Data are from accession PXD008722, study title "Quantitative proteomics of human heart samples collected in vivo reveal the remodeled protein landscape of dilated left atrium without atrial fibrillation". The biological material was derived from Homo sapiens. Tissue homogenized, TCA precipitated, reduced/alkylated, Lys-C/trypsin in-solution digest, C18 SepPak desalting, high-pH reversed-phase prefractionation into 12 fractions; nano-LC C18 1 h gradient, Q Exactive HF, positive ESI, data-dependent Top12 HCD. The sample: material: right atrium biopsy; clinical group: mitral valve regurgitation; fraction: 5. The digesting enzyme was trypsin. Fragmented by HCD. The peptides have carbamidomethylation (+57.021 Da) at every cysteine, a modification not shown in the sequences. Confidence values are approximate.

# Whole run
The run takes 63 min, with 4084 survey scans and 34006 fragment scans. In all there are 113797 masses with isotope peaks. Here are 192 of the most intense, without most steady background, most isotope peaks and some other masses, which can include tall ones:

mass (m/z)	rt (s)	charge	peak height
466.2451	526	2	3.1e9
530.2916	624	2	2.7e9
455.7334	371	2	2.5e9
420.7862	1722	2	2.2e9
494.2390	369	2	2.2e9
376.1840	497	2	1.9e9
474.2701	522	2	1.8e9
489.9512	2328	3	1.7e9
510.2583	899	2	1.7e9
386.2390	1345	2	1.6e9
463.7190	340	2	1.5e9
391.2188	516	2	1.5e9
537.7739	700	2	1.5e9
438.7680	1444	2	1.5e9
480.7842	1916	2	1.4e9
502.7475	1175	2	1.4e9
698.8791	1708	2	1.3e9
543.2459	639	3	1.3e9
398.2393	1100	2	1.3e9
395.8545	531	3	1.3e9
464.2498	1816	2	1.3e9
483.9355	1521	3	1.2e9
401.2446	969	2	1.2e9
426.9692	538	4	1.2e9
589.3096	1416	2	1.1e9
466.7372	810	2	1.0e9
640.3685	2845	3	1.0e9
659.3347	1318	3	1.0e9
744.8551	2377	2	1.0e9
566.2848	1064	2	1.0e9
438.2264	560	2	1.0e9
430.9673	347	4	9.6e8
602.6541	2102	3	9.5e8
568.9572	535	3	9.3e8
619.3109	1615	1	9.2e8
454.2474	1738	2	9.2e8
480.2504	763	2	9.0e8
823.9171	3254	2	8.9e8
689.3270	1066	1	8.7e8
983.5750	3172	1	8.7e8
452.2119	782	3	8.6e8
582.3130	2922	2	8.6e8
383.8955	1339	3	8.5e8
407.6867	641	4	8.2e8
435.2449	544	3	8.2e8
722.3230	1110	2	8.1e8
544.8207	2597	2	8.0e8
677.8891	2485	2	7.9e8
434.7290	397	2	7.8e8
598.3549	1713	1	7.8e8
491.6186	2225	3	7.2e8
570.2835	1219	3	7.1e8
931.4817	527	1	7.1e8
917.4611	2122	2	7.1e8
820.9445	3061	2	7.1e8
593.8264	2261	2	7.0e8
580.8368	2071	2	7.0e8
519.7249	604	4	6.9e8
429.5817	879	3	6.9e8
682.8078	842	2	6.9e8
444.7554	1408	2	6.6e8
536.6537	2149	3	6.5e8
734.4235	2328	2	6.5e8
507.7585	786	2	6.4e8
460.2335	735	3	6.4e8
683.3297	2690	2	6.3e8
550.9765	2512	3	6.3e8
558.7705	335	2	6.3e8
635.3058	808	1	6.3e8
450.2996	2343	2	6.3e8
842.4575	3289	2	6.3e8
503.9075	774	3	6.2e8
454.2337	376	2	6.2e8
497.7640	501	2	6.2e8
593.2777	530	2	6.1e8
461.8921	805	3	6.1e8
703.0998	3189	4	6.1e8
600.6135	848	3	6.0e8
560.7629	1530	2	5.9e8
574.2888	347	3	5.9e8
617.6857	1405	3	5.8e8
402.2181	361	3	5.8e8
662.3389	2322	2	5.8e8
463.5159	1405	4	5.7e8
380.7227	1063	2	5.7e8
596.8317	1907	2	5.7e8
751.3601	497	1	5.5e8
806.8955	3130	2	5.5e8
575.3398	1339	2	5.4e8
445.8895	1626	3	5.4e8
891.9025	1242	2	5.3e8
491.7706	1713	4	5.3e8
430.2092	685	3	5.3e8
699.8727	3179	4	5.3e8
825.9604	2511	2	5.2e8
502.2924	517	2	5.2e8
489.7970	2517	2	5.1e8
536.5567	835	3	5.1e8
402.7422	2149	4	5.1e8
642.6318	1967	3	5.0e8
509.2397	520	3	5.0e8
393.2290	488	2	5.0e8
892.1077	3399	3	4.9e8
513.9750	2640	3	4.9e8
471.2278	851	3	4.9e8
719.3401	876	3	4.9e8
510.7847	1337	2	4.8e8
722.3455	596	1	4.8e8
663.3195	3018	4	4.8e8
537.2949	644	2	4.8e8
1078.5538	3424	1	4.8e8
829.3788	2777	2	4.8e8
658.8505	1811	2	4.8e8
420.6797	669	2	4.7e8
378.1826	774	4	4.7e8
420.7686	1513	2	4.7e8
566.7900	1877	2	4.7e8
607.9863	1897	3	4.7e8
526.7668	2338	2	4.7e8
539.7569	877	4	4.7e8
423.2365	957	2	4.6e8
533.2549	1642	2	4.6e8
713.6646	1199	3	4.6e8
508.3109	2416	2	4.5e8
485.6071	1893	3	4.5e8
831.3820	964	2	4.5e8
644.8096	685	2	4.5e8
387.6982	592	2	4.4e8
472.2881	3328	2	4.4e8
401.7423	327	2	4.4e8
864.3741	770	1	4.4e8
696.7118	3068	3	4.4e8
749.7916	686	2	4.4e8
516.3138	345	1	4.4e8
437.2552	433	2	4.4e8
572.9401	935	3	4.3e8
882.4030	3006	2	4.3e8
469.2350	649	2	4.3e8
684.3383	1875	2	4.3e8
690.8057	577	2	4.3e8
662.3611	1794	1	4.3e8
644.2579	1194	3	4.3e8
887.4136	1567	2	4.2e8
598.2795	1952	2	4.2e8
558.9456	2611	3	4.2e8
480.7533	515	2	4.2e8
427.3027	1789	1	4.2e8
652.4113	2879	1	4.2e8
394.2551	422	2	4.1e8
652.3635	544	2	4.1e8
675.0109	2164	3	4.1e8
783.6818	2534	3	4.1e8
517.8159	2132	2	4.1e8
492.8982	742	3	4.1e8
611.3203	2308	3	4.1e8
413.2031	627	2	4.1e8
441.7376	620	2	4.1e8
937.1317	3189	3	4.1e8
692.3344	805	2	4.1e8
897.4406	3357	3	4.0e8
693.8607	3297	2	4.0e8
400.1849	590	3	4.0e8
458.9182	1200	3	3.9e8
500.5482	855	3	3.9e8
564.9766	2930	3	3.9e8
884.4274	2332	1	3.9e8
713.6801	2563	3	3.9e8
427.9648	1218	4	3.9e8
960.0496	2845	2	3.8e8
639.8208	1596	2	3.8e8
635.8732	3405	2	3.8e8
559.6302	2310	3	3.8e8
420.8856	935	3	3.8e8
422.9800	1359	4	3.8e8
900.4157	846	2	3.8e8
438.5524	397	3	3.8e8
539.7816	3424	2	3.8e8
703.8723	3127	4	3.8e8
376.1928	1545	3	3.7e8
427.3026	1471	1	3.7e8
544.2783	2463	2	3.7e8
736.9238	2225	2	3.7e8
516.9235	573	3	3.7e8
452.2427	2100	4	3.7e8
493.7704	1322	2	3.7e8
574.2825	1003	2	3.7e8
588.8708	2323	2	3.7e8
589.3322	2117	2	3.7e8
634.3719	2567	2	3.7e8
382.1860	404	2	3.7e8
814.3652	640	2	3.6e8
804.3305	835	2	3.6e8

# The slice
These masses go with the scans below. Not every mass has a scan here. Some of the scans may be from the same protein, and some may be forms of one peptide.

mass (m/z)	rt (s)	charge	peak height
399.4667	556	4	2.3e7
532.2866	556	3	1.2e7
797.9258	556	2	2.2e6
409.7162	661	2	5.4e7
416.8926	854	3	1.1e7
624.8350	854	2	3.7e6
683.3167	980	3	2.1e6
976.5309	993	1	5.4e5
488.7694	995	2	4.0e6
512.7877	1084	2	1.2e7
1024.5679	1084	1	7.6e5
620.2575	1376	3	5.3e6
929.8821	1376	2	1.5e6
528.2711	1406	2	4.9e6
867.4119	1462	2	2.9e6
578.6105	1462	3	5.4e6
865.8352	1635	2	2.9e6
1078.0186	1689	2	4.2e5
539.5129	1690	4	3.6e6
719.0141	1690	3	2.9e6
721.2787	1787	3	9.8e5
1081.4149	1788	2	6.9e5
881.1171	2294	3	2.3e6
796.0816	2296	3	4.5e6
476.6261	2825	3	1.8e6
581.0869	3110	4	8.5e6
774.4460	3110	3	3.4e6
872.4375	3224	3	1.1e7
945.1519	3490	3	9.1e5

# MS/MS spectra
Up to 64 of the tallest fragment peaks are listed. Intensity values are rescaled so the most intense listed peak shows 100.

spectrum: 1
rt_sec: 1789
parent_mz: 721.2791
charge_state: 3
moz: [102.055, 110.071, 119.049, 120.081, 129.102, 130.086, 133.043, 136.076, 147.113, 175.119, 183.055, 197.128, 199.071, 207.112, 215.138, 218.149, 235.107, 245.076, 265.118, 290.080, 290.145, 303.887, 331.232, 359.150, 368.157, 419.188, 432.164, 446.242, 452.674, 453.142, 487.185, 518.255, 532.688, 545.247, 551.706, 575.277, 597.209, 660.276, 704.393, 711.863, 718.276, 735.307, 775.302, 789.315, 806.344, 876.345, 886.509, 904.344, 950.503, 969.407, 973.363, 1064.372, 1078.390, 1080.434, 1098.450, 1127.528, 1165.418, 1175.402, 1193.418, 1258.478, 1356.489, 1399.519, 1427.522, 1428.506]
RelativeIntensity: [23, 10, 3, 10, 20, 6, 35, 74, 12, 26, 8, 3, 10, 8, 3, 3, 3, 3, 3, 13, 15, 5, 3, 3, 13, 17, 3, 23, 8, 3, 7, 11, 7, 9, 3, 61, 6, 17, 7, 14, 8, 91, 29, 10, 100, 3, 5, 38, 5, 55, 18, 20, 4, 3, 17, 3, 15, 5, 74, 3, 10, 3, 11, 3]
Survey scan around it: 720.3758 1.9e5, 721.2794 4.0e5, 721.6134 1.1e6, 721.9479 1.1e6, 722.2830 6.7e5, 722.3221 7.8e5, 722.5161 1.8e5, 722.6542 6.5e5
Peptide call: DCRLDDECEYACGVEDR
Estimated confidence: 0.99
Close rivals: none
Protein: Titin (TTN, Q8WZ42)
Assignments: Imm-E = 102.055; Imm-C(cam) = 133.043; Imm-Y = 136.076; y1 = 175.119; int(YA-CO) = 207.112; int(YA) = 235.107; int(DE) = 245.076; int(EC) = 290.080; y2 = 290.145; y6-H2O^2 = 359.150; y6^2 = 368.157; y3 = 419.188; b3 = 432.164; b7^2 = 452.674; int(CEY) = 453.142; y4 = 518.255; b8^2 = 532.688; b4 = 545.247; y5 = 575.277; b9^2 = 597.209; b5 = 660.276; y6-NH3 = 718.276; y6 = 735.307; b6 = 775.302; y7-NH3 = 789.315; y7 = 806.344; a7 = 876.345; b7 = 904.344; y8 = 969.407; b8 = 1064.372; y9-H2O = 1080.434; y9 = 1098.450; a9 = 1165.418; b9-H2O = 1175.402; b9 = 1193.418; y10 = 1258.478; b10 = 1356.489; a11 = 1399.519; b11 = 1427.522

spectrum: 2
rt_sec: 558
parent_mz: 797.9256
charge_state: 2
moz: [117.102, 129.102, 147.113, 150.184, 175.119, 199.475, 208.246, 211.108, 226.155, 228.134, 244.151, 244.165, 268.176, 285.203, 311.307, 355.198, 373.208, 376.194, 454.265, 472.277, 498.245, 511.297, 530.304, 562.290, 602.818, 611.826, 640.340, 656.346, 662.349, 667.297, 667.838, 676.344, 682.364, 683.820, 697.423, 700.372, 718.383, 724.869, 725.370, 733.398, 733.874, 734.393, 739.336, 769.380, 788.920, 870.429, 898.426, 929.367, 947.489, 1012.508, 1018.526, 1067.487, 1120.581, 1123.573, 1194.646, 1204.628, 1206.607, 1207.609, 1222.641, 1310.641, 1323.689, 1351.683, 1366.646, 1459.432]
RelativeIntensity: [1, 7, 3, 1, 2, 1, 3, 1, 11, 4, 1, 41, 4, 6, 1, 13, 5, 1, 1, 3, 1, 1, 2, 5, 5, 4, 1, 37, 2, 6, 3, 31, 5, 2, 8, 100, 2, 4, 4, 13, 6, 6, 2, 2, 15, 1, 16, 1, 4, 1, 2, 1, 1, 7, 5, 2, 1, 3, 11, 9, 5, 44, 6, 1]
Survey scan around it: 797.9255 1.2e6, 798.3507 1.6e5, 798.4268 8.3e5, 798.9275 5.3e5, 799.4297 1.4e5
Peptide call: KRPEEEEPKVEPK
Estimated confidence: 0.99
Close rivals: none
Protein: Titin (TTN, Q8WZ42)
Assignments: y1-H2O = 129.102; y1 = 147.113; y2-H2O = 226.155; y2 = 244.165; b2-NH3 = 268.176; b2 = 285.203; y3-H2O = 355.198; y3 = 373.208; b6-H2O^2 = 376.194; y4-H2O = 454.265; y4 = 472.277; b8^2 = 498.245; b4 = 511.297; b9^2 = 562.290; b10-H2O^2 = 602.818; b10^2 = 611.826; b5 = 640.340; b11-NH3^2 = 667.838; b11^2 = 676.344; y6 = 697.423; b12^2 = 724.869; y12-NH3^2 = 725.370; y12^2 = 733.874; b6 = 769.380; parent-H2O^2 = 788.920; a7 = 870.429; b7 = 898.426; b9 = 1123.573; a10 = 1194.646; b10-H2O = 1204.628; b10 = 1222.641; y11 = 1310.641; a11 = 1323.689; b11 = 1351.683

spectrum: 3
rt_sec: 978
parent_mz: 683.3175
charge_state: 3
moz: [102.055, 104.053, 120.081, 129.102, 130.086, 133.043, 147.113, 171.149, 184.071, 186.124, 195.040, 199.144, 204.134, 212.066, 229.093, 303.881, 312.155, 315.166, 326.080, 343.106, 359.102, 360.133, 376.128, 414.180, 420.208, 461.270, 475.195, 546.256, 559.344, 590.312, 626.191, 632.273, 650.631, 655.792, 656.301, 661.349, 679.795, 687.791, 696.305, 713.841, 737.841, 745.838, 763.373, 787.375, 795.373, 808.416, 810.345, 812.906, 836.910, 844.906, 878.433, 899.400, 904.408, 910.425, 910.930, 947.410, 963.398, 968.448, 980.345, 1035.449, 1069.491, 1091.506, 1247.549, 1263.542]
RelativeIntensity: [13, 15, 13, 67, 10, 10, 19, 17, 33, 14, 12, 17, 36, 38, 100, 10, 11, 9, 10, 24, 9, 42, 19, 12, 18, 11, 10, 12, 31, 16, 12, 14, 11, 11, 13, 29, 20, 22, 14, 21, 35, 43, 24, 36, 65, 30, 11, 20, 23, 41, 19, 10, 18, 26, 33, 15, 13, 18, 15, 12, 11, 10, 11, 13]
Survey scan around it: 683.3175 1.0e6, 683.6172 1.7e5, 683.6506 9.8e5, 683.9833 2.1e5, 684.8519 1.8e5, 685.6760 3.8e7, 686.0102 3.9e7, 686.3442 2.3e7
Peptide call: NNMVVVQGDKHQM(ox)MSEGK
Estimated confidence: 0.60
Close rivals: NNMVVVQGDKHQMM(ox)SEGK, probability 0.35
Protein: Titin (TTN, Q8WZ42)
Assignments for the leading candidate: Imm-E = 102.055; Imm-M = 104.053; y1-H2O = 129.102; y1-NH3 = 130.086; y1 = 147.113; int(VV-CO) = 171.149; y2-H2O = 186.124; int(VV) = 199.144; y2 = 204.134; b2-NH3 = 212.066; b2 = 229.093; y3-H2O = 315.166; b3-NH3 = 343.106; b3 = 360.133; y4 = 420.208; y9^2 = 546.256; y11^2 = 632.273; y12-NH3^2 = 687.791; y12^2 = 696.305; y13-CH4SO^2 = 713.841; y13^2 = 745.838; y14-CH4SO^2 = 763.373; y14^2 = 795.373; y15-CH4SO^2 = 812.906; y15^2 = 844.906; y16-CH4SO^2 = 878.433; y8-CH4SO = 899.400; y16^2 = 910.425; y16^2 iso1 = 910.930; y8 = 963.398; y9 = 1091.506; y11 = 1263.542

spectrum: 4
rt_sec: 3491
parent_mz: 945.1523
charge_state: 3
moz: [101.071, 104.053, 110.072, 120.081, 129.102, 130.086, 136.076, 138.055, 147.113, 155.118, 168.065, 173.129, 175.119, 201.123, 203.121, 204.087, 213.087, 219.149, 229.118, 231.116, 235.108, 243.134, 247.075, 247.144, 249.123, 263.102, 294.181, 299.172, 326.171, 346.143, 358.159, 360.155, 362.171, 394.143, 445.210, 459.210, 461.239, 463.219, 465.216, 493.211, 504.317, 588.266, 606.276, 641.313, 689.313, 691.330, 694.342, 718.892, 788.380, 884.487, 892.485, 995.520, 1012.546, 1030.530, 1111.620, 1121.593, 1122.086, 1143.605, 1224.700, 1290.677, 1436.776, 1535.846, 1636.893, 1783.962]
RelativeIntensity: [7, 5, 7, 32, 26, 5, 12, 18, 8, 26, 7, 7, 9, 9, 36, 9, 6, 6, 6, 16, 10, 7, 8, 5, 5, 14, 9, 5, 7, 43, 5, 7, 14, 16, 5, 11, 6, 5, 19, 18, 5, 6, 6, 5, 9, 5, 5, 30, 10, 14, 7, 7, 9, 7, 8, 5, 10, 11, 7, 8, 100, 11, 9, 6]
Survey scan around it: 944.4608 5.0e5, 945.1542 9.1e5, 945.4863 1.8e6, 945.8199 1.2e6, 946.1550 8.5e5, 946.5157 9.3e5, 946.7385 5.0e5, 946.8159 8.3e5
Peptide call: VMDFVTDLEFTVPDLVQGKEYLFK
Estimated confidence: 0.99
Close rivals: none
Protein: Titin (TTN, Q8WZ42)
Assignments: Imm-Q = 101.071; Imm-M = 104.053; Imm-F = 120.081; y1-H2O = 129.102; y1-NH3 = 130.086; Imm-Y = 136.076; y1 = 147.113; int(VT-CO) = 173.129; int(VT) = 201.123; a2 = 203.121; int(PD) = 213.087; int(FV-CO) = 219.149; int(DL) = 229.118; b2 = 231.116; int(DF-CO) = 235.108; int(LE) = 243.134; int(MD) = 247.075; int(FV) = 247.144; int(FT) = 249.123; int(DF) = 263.102; y2 = 294.181; int(PDL) = 326.171; b3 = 346.143; int(DLE) = 358.159; int(DFV) = 362.171; int(MDF) = 394.143; int(TDLE) = 459.210; int(DFVT) = 463.219; a4 = 465.216; b4 = 493.211; y12^2 = 718.892; y7 = 884.487; y15^2 = 892.485; y8-NH3 = 995.520; y8 = 1012.546; y9 = 1111.620; y19^2 = 1121.593; y19^2 iso1 = 1122.086; y10 = 1224.700; y12 = 1436.776; y13 = 1535.846; y14 = 1636.893; y15 = 1783.962

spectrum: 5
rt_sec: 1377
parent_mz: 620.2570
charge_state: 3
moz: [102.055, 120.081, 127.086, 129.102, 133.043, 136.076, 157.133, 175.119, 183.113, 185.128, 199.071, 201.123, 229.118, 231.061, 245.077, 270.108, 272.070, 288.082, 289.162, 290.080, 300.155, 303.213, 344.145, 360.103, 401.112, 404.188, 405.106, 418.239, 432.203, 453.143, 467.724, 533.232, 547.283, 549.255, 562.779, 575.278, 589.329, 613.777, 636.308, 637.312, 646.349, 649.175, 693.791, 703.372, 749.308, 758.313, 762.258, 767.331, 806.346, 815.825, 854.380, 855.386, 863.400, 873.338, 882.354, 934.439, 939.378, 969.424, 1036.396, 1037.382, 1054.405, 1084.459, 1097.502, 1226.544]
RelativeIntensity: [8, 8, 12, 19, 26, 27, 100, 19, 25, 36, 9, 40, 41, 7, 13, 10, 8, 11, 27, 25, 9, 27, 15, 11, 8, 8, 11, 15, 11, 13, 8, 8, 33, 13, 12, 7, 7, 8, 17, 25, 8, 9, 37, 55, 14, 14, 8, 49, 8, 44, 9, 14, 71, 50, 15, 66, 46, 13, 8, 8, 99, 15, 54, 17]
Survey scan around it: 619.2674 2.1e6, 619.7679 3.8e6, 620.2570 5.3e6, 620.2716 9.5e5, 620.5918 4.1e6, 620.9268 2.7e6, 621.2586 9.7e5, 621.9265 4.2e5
Peptide call: LDDECEYACGVEDRK
Estimated confidence: 0.99
Close rivals: none
Protein: Titin (TTN, Q8WZ42)
Assignments: Imm-E = 102.055; y1-H2O = 129.102; Imm-C(cam) = 133.043; Imm-Y = 136.076; a2 = 201.123; b2 = 229.118; int(DD) = 231.061; int(DE) = 245.077; int(EC-H2O) = 272.070; int(EC) = 290.080; y2 = 303.213; b3 = 344.145; int(DDE) = 360.103; int(DEC) = 405.106; y3 = 418.239; y7^2 = 432.203; int(CEY) = 453.143; y8^2 = 467.724; y4 = 547.283; y9^2 = 549.255; y10^2 = 613.777; y5 = 646.349; y11^2 = 693.791; y6 = 703.372; y12-H2O^2 = 749.308; y12^2 = 758.313; b6 = 762.258; y13^2 = 815.825; y7 = 863.400; y14^2 = 873.338; y8 = 934.439; y9 = 1097.502; y10 = 1226.544

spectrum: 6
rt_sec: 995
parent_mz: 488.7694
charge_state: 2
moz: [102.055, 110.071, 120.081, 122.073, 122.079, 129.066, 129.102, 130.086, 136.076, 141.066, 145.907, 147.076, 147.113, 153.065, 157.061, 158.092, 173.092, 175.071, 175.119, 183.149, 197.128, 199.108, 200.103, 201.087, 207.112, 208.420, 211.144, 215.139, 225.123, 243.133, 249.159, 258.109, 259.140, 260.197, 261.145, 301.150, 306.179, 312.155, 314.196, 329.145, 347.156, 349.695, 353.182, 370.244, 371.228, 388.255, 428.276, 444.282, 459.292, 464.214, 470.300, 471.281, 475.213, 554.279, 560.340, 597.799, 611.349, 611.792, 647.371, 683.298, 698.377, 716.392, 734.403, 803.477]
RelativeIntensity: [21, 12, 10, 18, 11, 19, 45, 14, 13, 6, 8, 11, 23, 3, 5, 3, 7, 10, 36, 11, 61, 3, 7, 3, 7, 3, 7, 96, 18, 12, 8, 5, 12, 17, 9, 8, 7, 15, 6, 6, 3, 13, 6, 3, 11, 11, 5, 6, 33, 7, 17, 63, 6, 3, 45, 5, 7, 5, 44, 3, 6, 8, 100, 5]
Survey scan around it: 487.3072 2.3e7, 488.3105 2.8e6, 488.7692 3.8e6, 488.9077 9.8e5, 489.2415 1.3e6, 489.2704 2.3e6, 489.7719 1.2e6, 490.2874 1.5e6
Peptide call: ELSSTAQLK
Estimated confidence: 0.99
Close rivals: none
Protein: Titin (TTN, Q8WZ42)
Assignments: a1 = 102.055; y1-H2O = 129.102; y1-NH3 = 130.086; int(SS-CO) = 147.076; y1 = 147.113; int(SS-H2O) = 157.061; int(TA) = 173.092; int(SS) = 175.071; int(AQ) = 200.103; a2 = 215.139; b2-H2O = 225.123; b2 = 243.133; y2 = 260.197; int(TAQ) = 301.150; b3-H2O = 312.155; int(SSTA) = 347.156; y3-H2O = 370.244; y3-NH3 = 371.228; y3 = 388.255; y4 = 459.292; y5 = 560.340; y6 = 647.371; y7-H2O = 716.392; y7 = 734.403

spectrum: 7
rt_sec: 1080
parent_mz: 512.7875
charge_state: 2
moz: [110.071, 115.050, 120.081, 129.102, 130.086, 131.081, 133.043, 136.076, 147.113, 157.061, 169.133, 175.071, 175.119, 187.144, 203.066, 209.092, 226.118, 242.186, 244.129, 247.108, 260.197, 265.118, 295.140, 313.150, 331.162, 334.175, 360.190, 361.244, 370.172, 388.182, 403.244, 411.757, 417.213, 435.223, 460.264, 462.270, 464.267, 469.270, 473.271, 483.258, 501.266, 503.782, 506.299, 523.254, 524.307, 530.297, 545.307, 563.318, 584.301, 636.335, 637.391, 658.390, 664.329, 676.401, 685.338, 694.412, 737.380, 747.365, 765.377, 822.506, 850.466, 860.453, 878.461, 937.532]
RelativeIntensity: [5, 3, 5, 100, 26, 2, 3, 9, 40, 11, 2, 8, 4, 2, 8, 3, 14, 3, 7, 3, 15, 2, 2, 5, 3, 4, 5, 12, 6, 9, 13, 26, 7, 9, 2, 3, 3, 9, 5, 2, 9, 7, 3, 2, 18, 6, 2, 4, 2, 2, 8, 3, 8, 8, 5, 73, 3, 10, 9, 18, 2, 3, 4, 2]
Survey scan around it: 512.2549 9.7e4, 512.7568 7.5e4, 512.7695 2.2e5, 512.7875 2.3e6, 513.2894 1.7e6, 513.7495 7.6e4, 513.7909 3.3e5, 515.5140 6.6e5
Peptide call: SDKGIYTLK
Estimated confidence: 0.99
Close rivals: none
Protein: Titin (TTN, Q8WZ42)
Assignments: y1-H2O = 129.102; y1-NH3 = 130.086; Imm-Y = 136.076; y1 = 147.113; a2 = 175.071; b2 = 203.066; y2-H2O = 242.186; int(DK) = 244.129; int(YT-H2O) = 247.108; y2 = 260.197; int(YT) = 265.118; b3-H2O = 313.150; b3 = 331.162; int(GIY) = 334.175; a4 = 360.190; y3 = 361.244; b4-H2O = 370.172; b4 = 388.182; y7-NH3^2 = 403.244; y7^2 = 411.757; int(GIYT) = 435.223; y8-H2O^2 = 460.264; int(KGIY) = 462.270; y8^2 = 469.270; a5 = 473.271; b5-H2O = 483.258; b5 = 501.266; parent-H2O^2 = 503.782; y4-H2O = 506.299; y4 = 524.307; a6 = 636.335; y5 = 637.391; b6 = 664.329; y6-H2O = 676.401; y6 = 694.412; a7 = 737.380; b7-H2O = 747.365; b7 = 765.377; y7 = 822.506; a8 = 850.466; b8-H2O = 860.453; b8 = 878.461; y8 = 937.532

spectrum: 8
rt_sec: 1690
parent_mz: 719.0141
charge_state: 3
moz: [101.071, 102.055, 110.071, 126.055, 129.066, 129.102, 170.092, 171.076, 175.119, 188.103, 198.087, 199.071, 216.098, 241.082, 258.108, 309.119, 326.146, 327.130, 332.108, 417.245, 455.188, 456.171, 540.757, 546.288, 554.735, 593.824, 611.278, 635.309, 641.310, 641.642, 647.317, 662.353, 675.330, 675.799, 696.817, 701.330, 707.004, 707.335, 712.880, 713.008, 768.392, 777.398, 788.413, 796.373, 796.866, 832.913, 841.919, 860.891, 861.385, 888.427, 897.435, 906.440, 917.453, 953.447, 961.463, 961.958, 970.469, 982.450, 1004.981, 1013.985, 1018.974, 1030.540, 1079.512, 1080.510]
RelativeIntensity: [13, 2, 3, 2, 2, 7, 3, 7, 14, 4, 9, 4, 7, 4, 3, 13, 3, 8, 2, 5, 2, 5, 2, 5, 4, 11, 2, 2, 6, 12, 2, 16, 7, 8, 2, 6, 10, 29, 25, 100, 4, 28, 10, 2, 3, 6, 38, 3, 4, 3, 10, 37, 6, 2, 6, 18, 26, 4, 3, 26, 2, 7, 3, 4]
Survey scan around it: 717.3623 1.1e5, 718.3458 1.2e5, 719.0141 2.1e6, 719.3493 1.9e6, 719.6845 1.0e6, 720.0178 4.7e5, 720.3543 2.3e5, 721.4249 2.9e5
Peptide call: QSQEEETHRLEIEEIER
Estimated confidence: 0.99
Close rivals: none
Protein: Titin (TTN, Q8WZ42)
Assignments: a1 = 101.071; Imm-E = 102.055; Imm-H = 110.071; y1 = 175.119; a2 = 188.103; b2-H2O = 198.087; b2-NH3 = 199.071; b2 = 216.098; int(QE) = 258.108; b3-H2O = 326.146; b3-NH3 = 327.130; y3 = 417.245; b4-H2O = 455.188; b4-NH3 = 456.171; y4 = 546.288; b9-NH3^2 = 554.735; y9^2 = 593.824; b10-NH3^2 = 611.278; y15^3 = 647.317; y10^2 = 662.353; y5 = 675.330; b11-NH3^2 = 675.799; y11^2 = 712.880; parent-H2O^3 = 713.008; y12-H2O^2 = 768.392; y12^2 = 777.398; y6 = 788.413; b13-H2O^2 = 796.373; b13-NH3^2 = 796.866; y13-H2O^2 = 832.913; y13^2 = 841.919; b14-H2O^2 = 860.891; b14-NH3^2 = 861.385; y14-H2O^2 = 897.435; y14^2 = 906.440; y7 = 917.453; y15-H2O^2 = 961.463; y15-NH3^2 = 961.958; y15^2 = 970.469; b16-NH3^2 = 982.450; y16-H2O^2 = 1004.981; y16^2 = 1013.985; y8 = 1030.540

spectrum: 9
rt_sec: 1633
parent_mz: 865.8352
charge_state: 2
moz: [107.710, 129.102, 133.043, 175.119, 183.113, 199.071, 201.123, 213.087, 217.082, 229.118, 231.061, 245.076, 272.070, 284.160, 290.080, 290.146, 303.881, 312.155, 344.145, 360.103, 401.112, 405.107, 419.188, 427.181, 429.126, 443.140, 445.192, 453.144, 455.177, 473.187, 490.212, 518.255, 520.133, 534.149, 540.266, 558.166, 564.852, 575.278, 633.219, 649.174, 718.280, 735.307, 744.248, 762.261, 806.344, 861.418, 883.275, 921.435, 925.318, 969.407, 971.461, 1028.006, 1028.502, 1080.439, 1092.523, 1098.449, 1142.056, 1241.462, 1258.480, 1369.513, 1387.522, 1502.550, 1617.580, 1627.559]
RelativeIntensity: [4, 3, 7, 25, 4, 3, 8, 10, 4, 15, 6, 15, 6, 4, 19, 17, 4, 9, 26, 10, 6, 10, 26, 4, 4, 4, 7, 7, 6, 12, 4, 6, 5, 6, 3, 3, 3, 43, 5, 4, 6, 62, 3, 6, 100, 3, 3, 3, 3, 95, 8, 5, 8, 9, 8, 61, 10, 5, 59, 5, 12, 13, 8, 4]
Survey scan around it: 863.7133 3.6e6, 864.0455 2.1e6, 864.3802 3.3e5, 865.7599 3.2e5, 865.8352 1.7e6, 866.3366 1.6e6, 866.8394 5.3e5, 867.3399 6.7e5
Relative to scan 5, the neutral mass is about 128.09 Da lighter. Shared peaks include scan 5's b2, b3 and b6. Shifted by that mass: scan 5's y2 to 175.119 (y1 here), y3 to 290.146 (y2 here), y4 to 419.188 (y3 here), y5 to 518.255 (y4 here), y6 to 575.278 (y5 here).
Peptide call: LDDECEYACGVEDR
Estimated confidence: 0.99
Close rivals: none
Protein: Titin (TTN, Q8WZ42)
Assignments: Imm-C(cam) = 133.043; y1 = 175.119; a2 = 201.123; int(DE-CO) = 217.082; b2 = 229.118; int(DD) = 231.061; int(DE) = 245.076; int(EC-H2O) = 272.070; int(EC) = 290.080; y2 = 290.146; b3 = 344.145; int(DDE) = 360.103; int(DEC) = 405.107; y3 = 419.188; a4 = 445.192; int(CEY) = 453.144; b4-H2O = 455.177; b4 = 473.187; y4 = 518.255; int(DDEC) = 520.133; int(DECE) = 534.149; y5 = 575.278; b5 = 633.219; y6-NH3 = 718.280; y6 = 735.307; b6-H2O = 744.248; b6 = 762.261; y7 = 806.344; b7 = 925.318; y8 = 969.407; y9-H2O = 1080.439; y9 = 1098.449; y10-NH3 = 1241.462; y10 = 1258.480; y11-H2O = 1369.513; y11 = 1387.522; y12 = 1502.550; y13 = 1617.580

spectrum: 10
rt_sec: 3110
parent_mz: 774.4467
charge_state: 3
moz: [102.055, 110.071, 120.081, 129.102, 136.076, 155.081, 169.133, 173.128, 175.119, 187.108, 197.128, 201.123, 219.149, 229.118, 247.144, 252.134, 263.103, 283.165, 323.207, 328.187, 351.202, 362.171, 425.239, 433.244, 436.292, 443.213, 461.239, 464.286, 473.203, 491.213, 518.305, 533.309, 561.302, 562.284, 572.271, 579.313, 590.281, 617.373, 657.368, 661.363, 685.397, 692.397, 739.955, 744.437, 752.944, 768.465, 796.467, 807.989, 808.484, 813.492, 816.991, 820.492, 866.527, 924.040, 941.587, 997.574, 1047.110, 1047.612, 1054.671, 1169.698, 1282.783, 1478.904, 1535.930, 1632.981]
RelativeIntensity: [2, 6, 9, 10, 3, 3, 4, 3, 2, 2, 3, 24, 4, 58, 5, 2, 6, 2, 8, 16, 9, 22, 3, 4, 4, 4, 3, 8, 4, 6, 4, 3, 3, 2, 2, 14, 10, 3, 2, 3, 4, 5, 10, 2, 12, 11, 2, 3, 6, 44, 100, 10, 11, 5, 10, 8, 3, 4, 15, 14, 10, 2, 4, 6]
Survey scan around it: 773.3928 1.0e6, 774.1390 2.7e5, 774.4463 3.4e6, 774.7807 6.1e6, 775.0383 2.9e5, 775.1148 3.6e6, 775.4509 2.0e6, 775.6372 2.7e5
Peptide call: VEVFDVPGPVLDLKPVVTNRK
Estimated confidence: 0.99
Close rivals: none
Protein: Titin (TTN, Q8WZ42)
Assignments: Imm-E = 102.055; Imm-F = 120.081; y1-H2O = 129.102; int(PG) = 155.081; int(VP-CO) = 169.133; int(VP) = 197.128; a2 = 201.123; int(VF-CO) = 219.149; b2 = 229.118; int(VF) = 247.144; int(PGP) = 252.134; int(FD) = 263.103; b3 = 328.187; int(VPGP) = 351.202; int(VFD) = 362.171; int(PVLD) = 425.239; int(VFDV) = 461.239; int(PGPVL) = 464.286; int(EVFD) = 491.213; y4 = 518.305; a5 = 562.284; b5-H2O = 572.271; int(PGPVLD) = 579.313; b5 = 590.281; y5 = 617.373; y13^2 = 739.955; y14^2 = 768.465; y7-NH3 = 796.467; y15-H2O^2 = 807.989; y15-NH3^2 = 808.484; y7 = 813.492; y15^2 = 816.991; y16^2 = 866.527; y17^2 = 924.040; y8 = 941.587; y18^2 = 997.574; y19^2 = 1047.110; y19^2 iso1 = 1047.612; y9 = 1054.671; y10 = 1169.698; y11 = 1282.783; y13 = 1478.904; y14 = 1535.930; y15 = 1632.981

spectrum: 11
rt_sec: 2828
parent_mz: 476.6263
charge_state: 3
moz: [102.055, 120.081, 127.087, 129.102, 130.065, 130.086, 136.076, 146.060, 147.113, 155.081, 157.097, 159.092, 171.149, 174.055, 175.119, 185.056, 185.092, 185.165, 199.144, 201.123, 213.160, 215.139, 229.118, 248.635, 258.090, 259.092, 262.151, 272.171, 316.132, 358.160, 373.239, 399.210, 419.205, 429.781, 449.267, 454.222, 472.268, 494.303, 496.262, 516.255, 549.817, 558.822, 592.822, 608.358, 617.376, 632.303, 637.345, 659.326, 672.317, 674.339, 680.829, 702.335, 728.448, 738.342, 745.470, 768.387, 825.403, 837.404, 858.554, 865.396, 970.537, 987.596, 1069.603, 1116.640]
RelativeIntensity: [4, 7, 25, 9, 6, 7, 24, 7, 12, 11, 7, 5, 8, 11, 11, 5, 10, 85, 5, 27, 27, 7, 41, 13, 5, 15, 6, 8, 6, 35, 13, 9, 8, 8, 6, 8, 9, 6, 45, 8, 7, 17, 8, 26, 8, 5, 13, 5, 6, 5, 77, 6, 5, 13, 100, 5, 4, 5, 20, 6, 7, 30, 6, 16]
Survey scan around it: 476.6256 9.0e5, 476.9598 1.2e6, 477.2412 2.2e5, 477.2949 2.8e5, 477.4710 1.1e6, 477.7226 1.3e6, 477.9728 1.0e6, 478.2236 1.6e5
Peptide call: LVVEELPVRFVK
Estimated confidence: 0.99
Close rivals: none
Protein: Titin (TTN, Q8WZ42)
Assignments: Imm-E = 102.055; Imm-F = 120.081; y1-H2O = 129.102; y1-NH3 = 130.086; y1 = 147.113; a2 = 185.165; b2 = 213.160; int(VEE) = 358.160; y6^2 = 373.239; y7^2 = 429.781; y8^2 = 494.303; y9-H2O^2 = 549.817; y9^2 = 558.822; y10^2 = 608.358; y6-NH3 = 728.448; y6 = 745.470; y7 = 858.554; y8 = 987.596; y9 = 1116.640

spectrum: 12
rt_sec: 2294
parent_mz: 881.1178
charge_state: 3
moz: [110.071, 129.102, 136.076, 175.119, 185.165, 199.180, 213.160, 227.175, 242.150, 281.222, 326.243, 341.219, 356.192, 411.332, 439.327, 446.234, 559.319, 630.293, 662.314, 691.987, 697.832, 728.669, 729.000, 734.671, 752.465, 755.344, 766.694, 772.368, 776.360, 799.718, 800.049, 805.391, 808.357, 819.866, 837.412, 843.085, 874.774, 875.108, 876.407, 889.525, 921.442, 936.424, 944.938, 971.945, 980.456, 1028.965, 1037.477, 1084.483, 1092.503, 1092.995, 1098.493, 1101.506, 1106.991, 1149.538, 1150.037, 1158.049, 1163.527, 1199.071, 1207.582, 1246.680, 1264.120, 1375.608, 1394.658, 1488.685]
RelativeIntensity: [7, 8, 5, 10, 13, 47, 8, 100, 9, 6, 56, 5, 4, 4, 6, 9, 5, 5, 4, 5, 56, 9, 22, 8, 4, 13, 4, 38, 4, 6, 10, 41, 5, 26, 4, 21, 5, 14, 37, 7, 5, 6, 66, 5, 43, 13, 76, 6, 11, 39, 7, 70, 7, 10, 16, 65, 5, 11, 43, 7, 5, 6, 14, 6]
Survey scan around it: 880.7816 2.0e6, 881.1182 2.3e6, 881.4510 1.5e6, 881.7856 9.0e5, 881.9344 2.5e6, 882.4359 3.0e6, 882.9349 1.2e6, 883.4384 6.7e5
Peptide call: ILVIQNAHLEDAGNYNCRLPSSR as its M+1 isotope
Estimated confidence: 0.99
Close rivals: none
Protein: Titin (TTN, Q8WZ42)
Assignments: Imm-H = 110.071; Imm-Y = 136.076; y1 = 175.119; int(LV-CO) = 185.165; a2 = 199.180; int(LV) = 213.160; b2 = 227.175; int(IQ) = 242.150; b3 = 326.243; int(VIQ) = 341.219; int(IQN) = 356.192; a4 = 411.332; b4 = 439.327; y4 = 446.234; y5 = 559.319; y11^2 = 662.314; y12^2 = 697.832; b7 = 752.465; y13^2 = 755.344; y20^3 = 772.368; y21^3 = 805.391; y14^2 = 819.866; y22^3 = 843.085; parent-H2O^3 = 874.774; parent-NH3^3 = 875.108; y15^2 = 876.407; b8 = 889.525; y16-NH3^2 = 936.424; y16^2 = 944.938; y17-NH3^2 = 971.945; y17^2 = 980.456; y18-NH3^2 = 1028.965; y18^2 = 1037.477; y19-H2O^2 = 1092.503; y19-NH3^2 = 1092.995; y19^2 = 1101.506; y20-NH3^2 = 1149.538; y20-NH3^2 iso1 = 1150.037; y20^2 = 1158.049; y21-NH3^2 = 1199.071; y21^2 = 1207.582; b11 = 1246.680; y22^2 = 1264.120; y12 = 1394.658

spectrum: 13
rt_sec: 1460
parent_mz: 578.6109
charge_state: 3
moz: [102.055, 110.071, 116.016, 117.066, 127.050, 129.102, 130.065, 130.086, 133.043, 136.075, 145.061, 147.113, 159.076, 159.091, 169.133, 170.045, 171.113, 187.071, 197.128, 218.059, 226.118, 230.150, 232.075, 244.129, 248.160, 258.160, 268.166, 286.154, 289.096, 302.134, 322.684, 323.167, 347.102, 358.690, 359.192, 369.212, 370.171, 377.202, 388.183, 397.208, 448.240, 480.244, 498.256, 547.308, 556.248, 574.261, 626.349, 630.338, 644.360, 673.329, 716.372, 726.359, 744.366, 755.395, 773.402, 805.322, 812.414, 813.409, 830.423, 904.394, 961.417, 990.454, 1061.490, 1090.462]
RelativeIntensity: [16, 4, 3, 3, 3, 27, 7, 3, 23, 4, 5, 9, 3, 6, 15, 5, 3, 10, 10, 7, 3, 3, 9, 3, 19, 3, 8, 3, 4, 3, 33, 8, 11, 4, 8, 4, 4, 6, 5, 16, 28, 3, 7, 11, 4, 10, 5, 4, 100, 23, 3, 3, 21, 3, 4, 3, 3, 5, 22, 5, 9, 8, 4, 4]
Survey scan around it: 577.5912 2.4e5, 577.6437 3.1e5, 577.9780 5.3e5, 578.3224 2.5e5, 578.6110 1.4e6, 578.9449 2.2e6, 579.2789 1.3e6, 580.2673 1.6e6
Peptide call: GSDKWVACGEPVAETK
Estimated confidence: 0.99
Close rivals: none
Protein: Titin (TTN, Q8WZ42)
Assignments: Imm-E = 102.055; a2 = 117.066; b2-H2O = 127.050; y1-H2O = 129.102; y1-NH3 = 130.086; Imm-C(cam) = 133.043; b2 = 145.061; y1 = 147.113; int(GE-CO) = 159.076; Imm-W = 159.091; int(PV-CO) = 169.133; int(VA) = 171.113; int(GE) = 187.071; int(PV) = 197.128; int(CG) = 218.059; y2-H2O = 230.150; int(AC) = 232.075; int(DK) = 244.129; y2 = 248.160; int(WV-CO) = 258.160; int(PVA) = 268.166; int(WV) = 286.154; int(ACG) = 289.096; int(AET) = 302.134; y6^2 = 322.684; int(CGE) = 347.102; y3-H2O = 359.192; b4-H2O = 370.171; y3 = 377.202; b4 = 388.183; int(EPVA) = 397.208; y4 = 448.240; int(PVAET) = 498.256; y5 = 547.308; b5-H2O = 556.248; b5 = 574.261; y6-H2O = 626.349; y6 = 644.360; b6 = 673.329; a7 = 716.372; b7-H2O = 726.359; b7 = 744.366; y7-H2O = 755.395; y7 = 773.402; y8-H2O = 812.414; y8 = 830.423; b8 = 904.394; b9 = 961.417; y9 = 990.454; y10 = 1061.490; b10 = 1090.462

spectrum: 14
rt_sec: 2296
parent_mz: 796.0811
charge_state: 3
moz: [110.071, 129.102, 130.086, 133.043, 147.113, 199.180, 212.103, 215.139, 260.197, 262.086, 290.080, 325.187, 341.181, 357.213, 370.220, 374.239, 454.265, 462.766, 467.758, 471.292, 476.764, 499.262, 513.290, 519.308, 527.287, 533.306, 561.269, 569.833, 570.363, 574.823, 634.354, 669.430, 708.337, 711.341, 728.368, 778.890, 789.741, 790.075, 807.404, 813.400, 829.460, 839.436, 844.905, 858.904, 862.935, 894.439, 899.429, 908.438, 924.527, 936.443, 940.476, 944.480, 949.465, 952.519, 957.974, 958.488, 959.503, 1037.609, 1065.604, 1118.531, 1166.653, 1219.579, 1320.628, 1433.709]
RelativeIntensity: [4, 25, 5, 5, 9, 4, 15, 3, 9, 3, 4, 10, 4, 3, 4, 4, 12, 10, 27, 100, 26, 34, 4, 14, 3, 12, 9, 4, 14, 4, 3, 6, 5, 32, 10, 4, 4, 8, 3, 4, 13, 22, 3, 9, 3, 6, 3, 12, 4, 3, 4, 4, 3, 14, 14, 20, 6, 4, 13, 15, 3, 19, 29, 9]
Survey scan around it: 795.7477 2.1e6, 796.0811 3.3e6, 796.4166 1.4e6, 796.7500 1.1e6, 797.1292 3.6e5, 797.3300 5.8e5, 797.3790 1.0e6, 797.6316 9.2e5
Peptide call: RVNEPDKLITTCECVVPNLK as its M+1 isotope
Estimated confidence: 0.99
Close rivals: none
Protein: Titin (TTN, Q8WZ42)
Assignments: y1-H2O = 129.102; y1-NH3 = 130.086; Imm-C(cam) = 133.043; y1 = 147.113; int(PN) = 212.103; int(IT) = 215.139; y2 = 260.197; int(TC) = 262.086; int(CE) = 290.080; int(PNL) = 325.187; int(PDK) = 341.181; y3-NH3 = 357.213; b3 = 370.220; y3 = 374.239; y4-NH3 = 454.265; b8-H2O^2 = 467.758; y4 = 471.292; b8^2 = 476.764; b4 = 499.262; b9^2 = 533.306; y5 = 570.363; b10-H2O^2 = 574.823; b11^2 = 634.354; y6 = 669.430; b6 = 711.341; b13^2 = 778.890; parent-H2O^3 = 789.741; parent-NH3^3 = 790.075; y7 = 829.460; b7 = 839.436; b14^2 = 858.904; b15-H2O^2 = 899.429; b15^2 = 908.438; a8 = 924.527; b16-NH3^2 = 949.465; b8 = 952.519; b16^2 = 957.974; a9 = 1037.609; b9 = 1065.604; y9 = 1118.531; b10 = 1166.653; y10 = 1219.579; y11 = 1320.628; y12 = 1433.709

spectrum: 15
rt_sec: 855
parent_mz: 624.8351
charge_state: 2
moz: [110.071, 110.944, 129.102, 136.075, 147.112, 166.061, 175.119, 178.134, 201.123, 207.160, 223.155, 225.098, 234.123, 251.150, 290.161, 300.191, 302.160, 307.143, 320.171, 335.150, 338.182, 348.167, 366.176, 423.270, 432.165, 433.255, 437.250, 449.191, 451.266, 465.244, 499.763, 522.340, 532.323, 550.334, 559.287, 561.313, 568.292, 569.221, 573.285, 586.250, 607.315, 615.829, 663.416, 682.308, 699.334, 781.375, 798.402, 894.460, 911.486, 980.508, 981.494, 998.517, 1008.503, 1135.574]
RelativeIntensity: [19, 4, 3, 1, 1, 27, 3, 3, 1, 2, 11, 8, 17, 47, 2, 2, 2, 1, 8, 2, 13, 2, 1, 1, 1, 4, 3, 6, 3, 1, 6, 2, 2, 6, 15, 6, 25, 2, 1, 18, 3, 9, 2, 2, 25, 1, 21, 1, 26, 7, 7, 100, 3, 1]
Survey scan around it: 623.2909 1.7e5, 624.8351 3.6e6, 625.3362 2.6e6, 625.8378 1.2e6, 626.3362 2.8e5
Peptide call: IHSLVLHNCR
Estimated confidence: 0.99
Close rivals: none
Protein: Titin (TTN, Q8WZ42)
Assignments: Imm-H = 110.071; y1 = 175.119; int(SL) = 201.123; a2 = 223.155; int(HS) = 225.098; b2 = 251.150; int(SLV) = 300.191; b3-H2O = 320.171; y2 = 335.150; b3 = 338.182; a4 = 423.270; y3-NH3 = 432.165; b4-H2O = 433.255; int(HSLV) = 437.250; y3 = 449.191; b4 = 451.266; y8^2 = 499.763; a5 = 522.340; b5-H2O = 532.323; b5 = 550.334; y9-H2O^2 = 559.287; y9^2 = 568.292; y4-NH3 = 569.221; y4 = 586.250; parent-H2O^2 = 615.829; b6 = 663.416; y5-NH3 = 682.308; y5 = 699.334; y6-NH3 = 781.375; y6 = 798.402; y7-NH3 = 894.460; y7 = 911.486; y8-H2O = 980.508; y8-NH3 = 981.494; y8 = 998.517; y9 = 1135.574

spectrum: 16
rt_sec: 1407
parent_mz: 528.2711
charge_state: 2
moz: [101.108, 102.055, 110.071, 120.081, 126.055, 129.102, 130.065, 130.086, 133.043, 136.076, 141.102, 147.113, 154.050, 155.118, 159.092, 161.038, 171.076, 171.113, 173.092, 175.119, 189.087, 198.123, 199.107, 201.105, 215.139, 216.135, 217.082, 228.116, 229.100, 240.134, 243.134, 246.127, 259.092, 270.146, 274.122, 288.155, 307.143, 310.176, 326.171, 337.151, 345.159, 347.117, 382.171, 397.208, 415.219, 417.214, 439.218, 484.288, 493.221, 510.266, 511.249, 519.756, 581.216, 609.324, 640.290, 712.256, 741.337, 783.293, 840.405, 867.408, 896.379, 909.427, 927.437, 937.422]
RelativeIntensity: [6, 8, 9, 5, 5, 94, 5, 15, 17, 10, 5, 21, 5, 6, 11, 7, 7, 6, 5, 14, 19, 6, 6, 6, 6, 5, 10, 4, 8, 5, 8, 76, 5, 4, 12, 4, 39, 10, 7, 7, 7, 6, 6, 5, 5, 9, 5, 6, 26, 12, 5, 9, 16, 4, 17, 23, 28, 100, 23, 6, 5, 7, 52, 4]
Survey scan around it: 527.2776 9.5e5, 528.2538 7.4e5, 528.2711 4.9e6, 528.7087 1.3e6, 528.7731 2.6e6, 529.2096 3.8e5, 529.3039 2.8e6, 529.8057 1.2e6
Peptide call: KSVTFWCK
Estimated confidence: 0.99
Close rivals: none
Protein: Titin (TTN, Q8WZ42)
Assignments: a1 = 101.108; Imm-F = 120.081; y1-H2O = 129.102; y1-NH3 = 130.086; Imm-C(cam) = 133.043; y1 = 147.113; Imm-W = 159.092; b2-H2O = 198.123; b2-NH3 = 199.107; b2 = 216.135; int(SVT-H2O) = 270.146; int(SVT) = 288.155; y2 = 307.143; y3 = 493.221; parent-NH3^2 = 519.756; y4 = 640.290; y5 = 741.337; y6 = 840.405; b7 = 909.427; y7 = 927.437
Likely interfering peptide: CIAMCMDR/2 at m/z 528.71, with y1 = 175.119; b2 = 274.122; b3 = 345.159; y4 = 581.216; y5 = 712.256; y6 = 783.293; y7 = 896.379

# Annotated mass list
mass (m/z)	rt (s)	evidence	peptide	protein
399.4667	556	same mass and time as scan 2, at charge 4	KRPEEEEPKVEPK	TTN
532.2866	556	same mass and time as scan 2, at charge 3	KRPEEEEPKVEPK	TTN
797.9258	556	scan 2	KRPEEEEPKVEPK	TTN
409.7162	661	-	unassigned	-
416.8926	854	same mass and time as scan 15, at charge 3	IHSLVLHNCR	TTN
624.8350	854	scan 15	IHSLVLHNCR	TTN
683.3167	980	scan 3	NNMVVVQGDKHQM(ox)MSEGK (site uncertain)	TTN
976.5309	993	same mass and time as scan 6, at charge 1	ELSSTAQLK	TTN
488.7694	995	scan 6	ELSSTAQLK	TTN
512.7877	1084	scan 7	SDKGIYTLK	TTN
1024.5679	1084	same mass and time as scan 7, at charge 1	SDKGIYTLK	TTN
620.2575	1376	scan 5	LDDECEYACGVEDRK	TTN
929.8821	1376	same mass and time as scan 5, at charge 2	LDDECEYACGVEDRK	TTN
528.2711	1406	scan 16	KSVTFWCK	TTN
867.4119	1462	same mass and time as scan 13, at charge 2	GSDKWVACGEPVAETK	TTN
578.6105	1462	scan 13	GSDKWVACGEPVAETK	TTN
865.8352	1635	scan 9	LDDECEYACGVEDR	TTN
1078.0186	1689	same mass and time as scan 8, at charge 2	QSQEEETHRLEIEEIER	TTN
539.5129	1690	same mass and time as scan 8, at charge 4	QSQEEETHRLEIEEIER	TTN
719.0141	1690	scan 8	QSQEEETHRLEIEEIER	TTN
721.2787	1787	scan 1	DCRLDDECEYACGVEDR	TTN
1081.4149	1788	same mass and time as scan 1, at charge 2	DCRLDDECEYACGVEDR	TTN
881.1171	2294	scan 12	ILVIQNAHLEDAGNYNCRLPSSR as its M+1 isotope	TTN
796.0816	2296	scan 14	RVNEPDKLITTCECVVPNLK as its M+1 isotope	TTN
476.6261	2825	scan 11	LVVEELPVRFVK	TTN
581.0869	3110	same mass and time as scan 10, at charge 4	VEVFDVPGPVLDLKPVVTNRK	TTN
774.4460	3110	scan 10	VEVFDVPGPVLDLKPVVTNRK	TTN
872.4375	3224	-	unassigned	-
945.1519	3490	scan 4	VMDFVTDLEFTVPDLVQGKEYLFK	TTN

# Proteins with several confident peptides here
- Scans 1, 2, 3, 4, 5, 6, 7, 8, 9, 10, 11, 12, 13, 14, 15 and 16: 16 peptides of Titin (TTN, Q8WZ42). These scans cover residues 9542-9558, 11882-11894, 12132-12143, 12576-12584, 13087-13096, 13445-13467, 13676-13683, 13810-13827, 13874-13891, 14387-14395, 14464-14487, 14557-14572, 16118-16138 and 16680-16699 of its 34350 residues.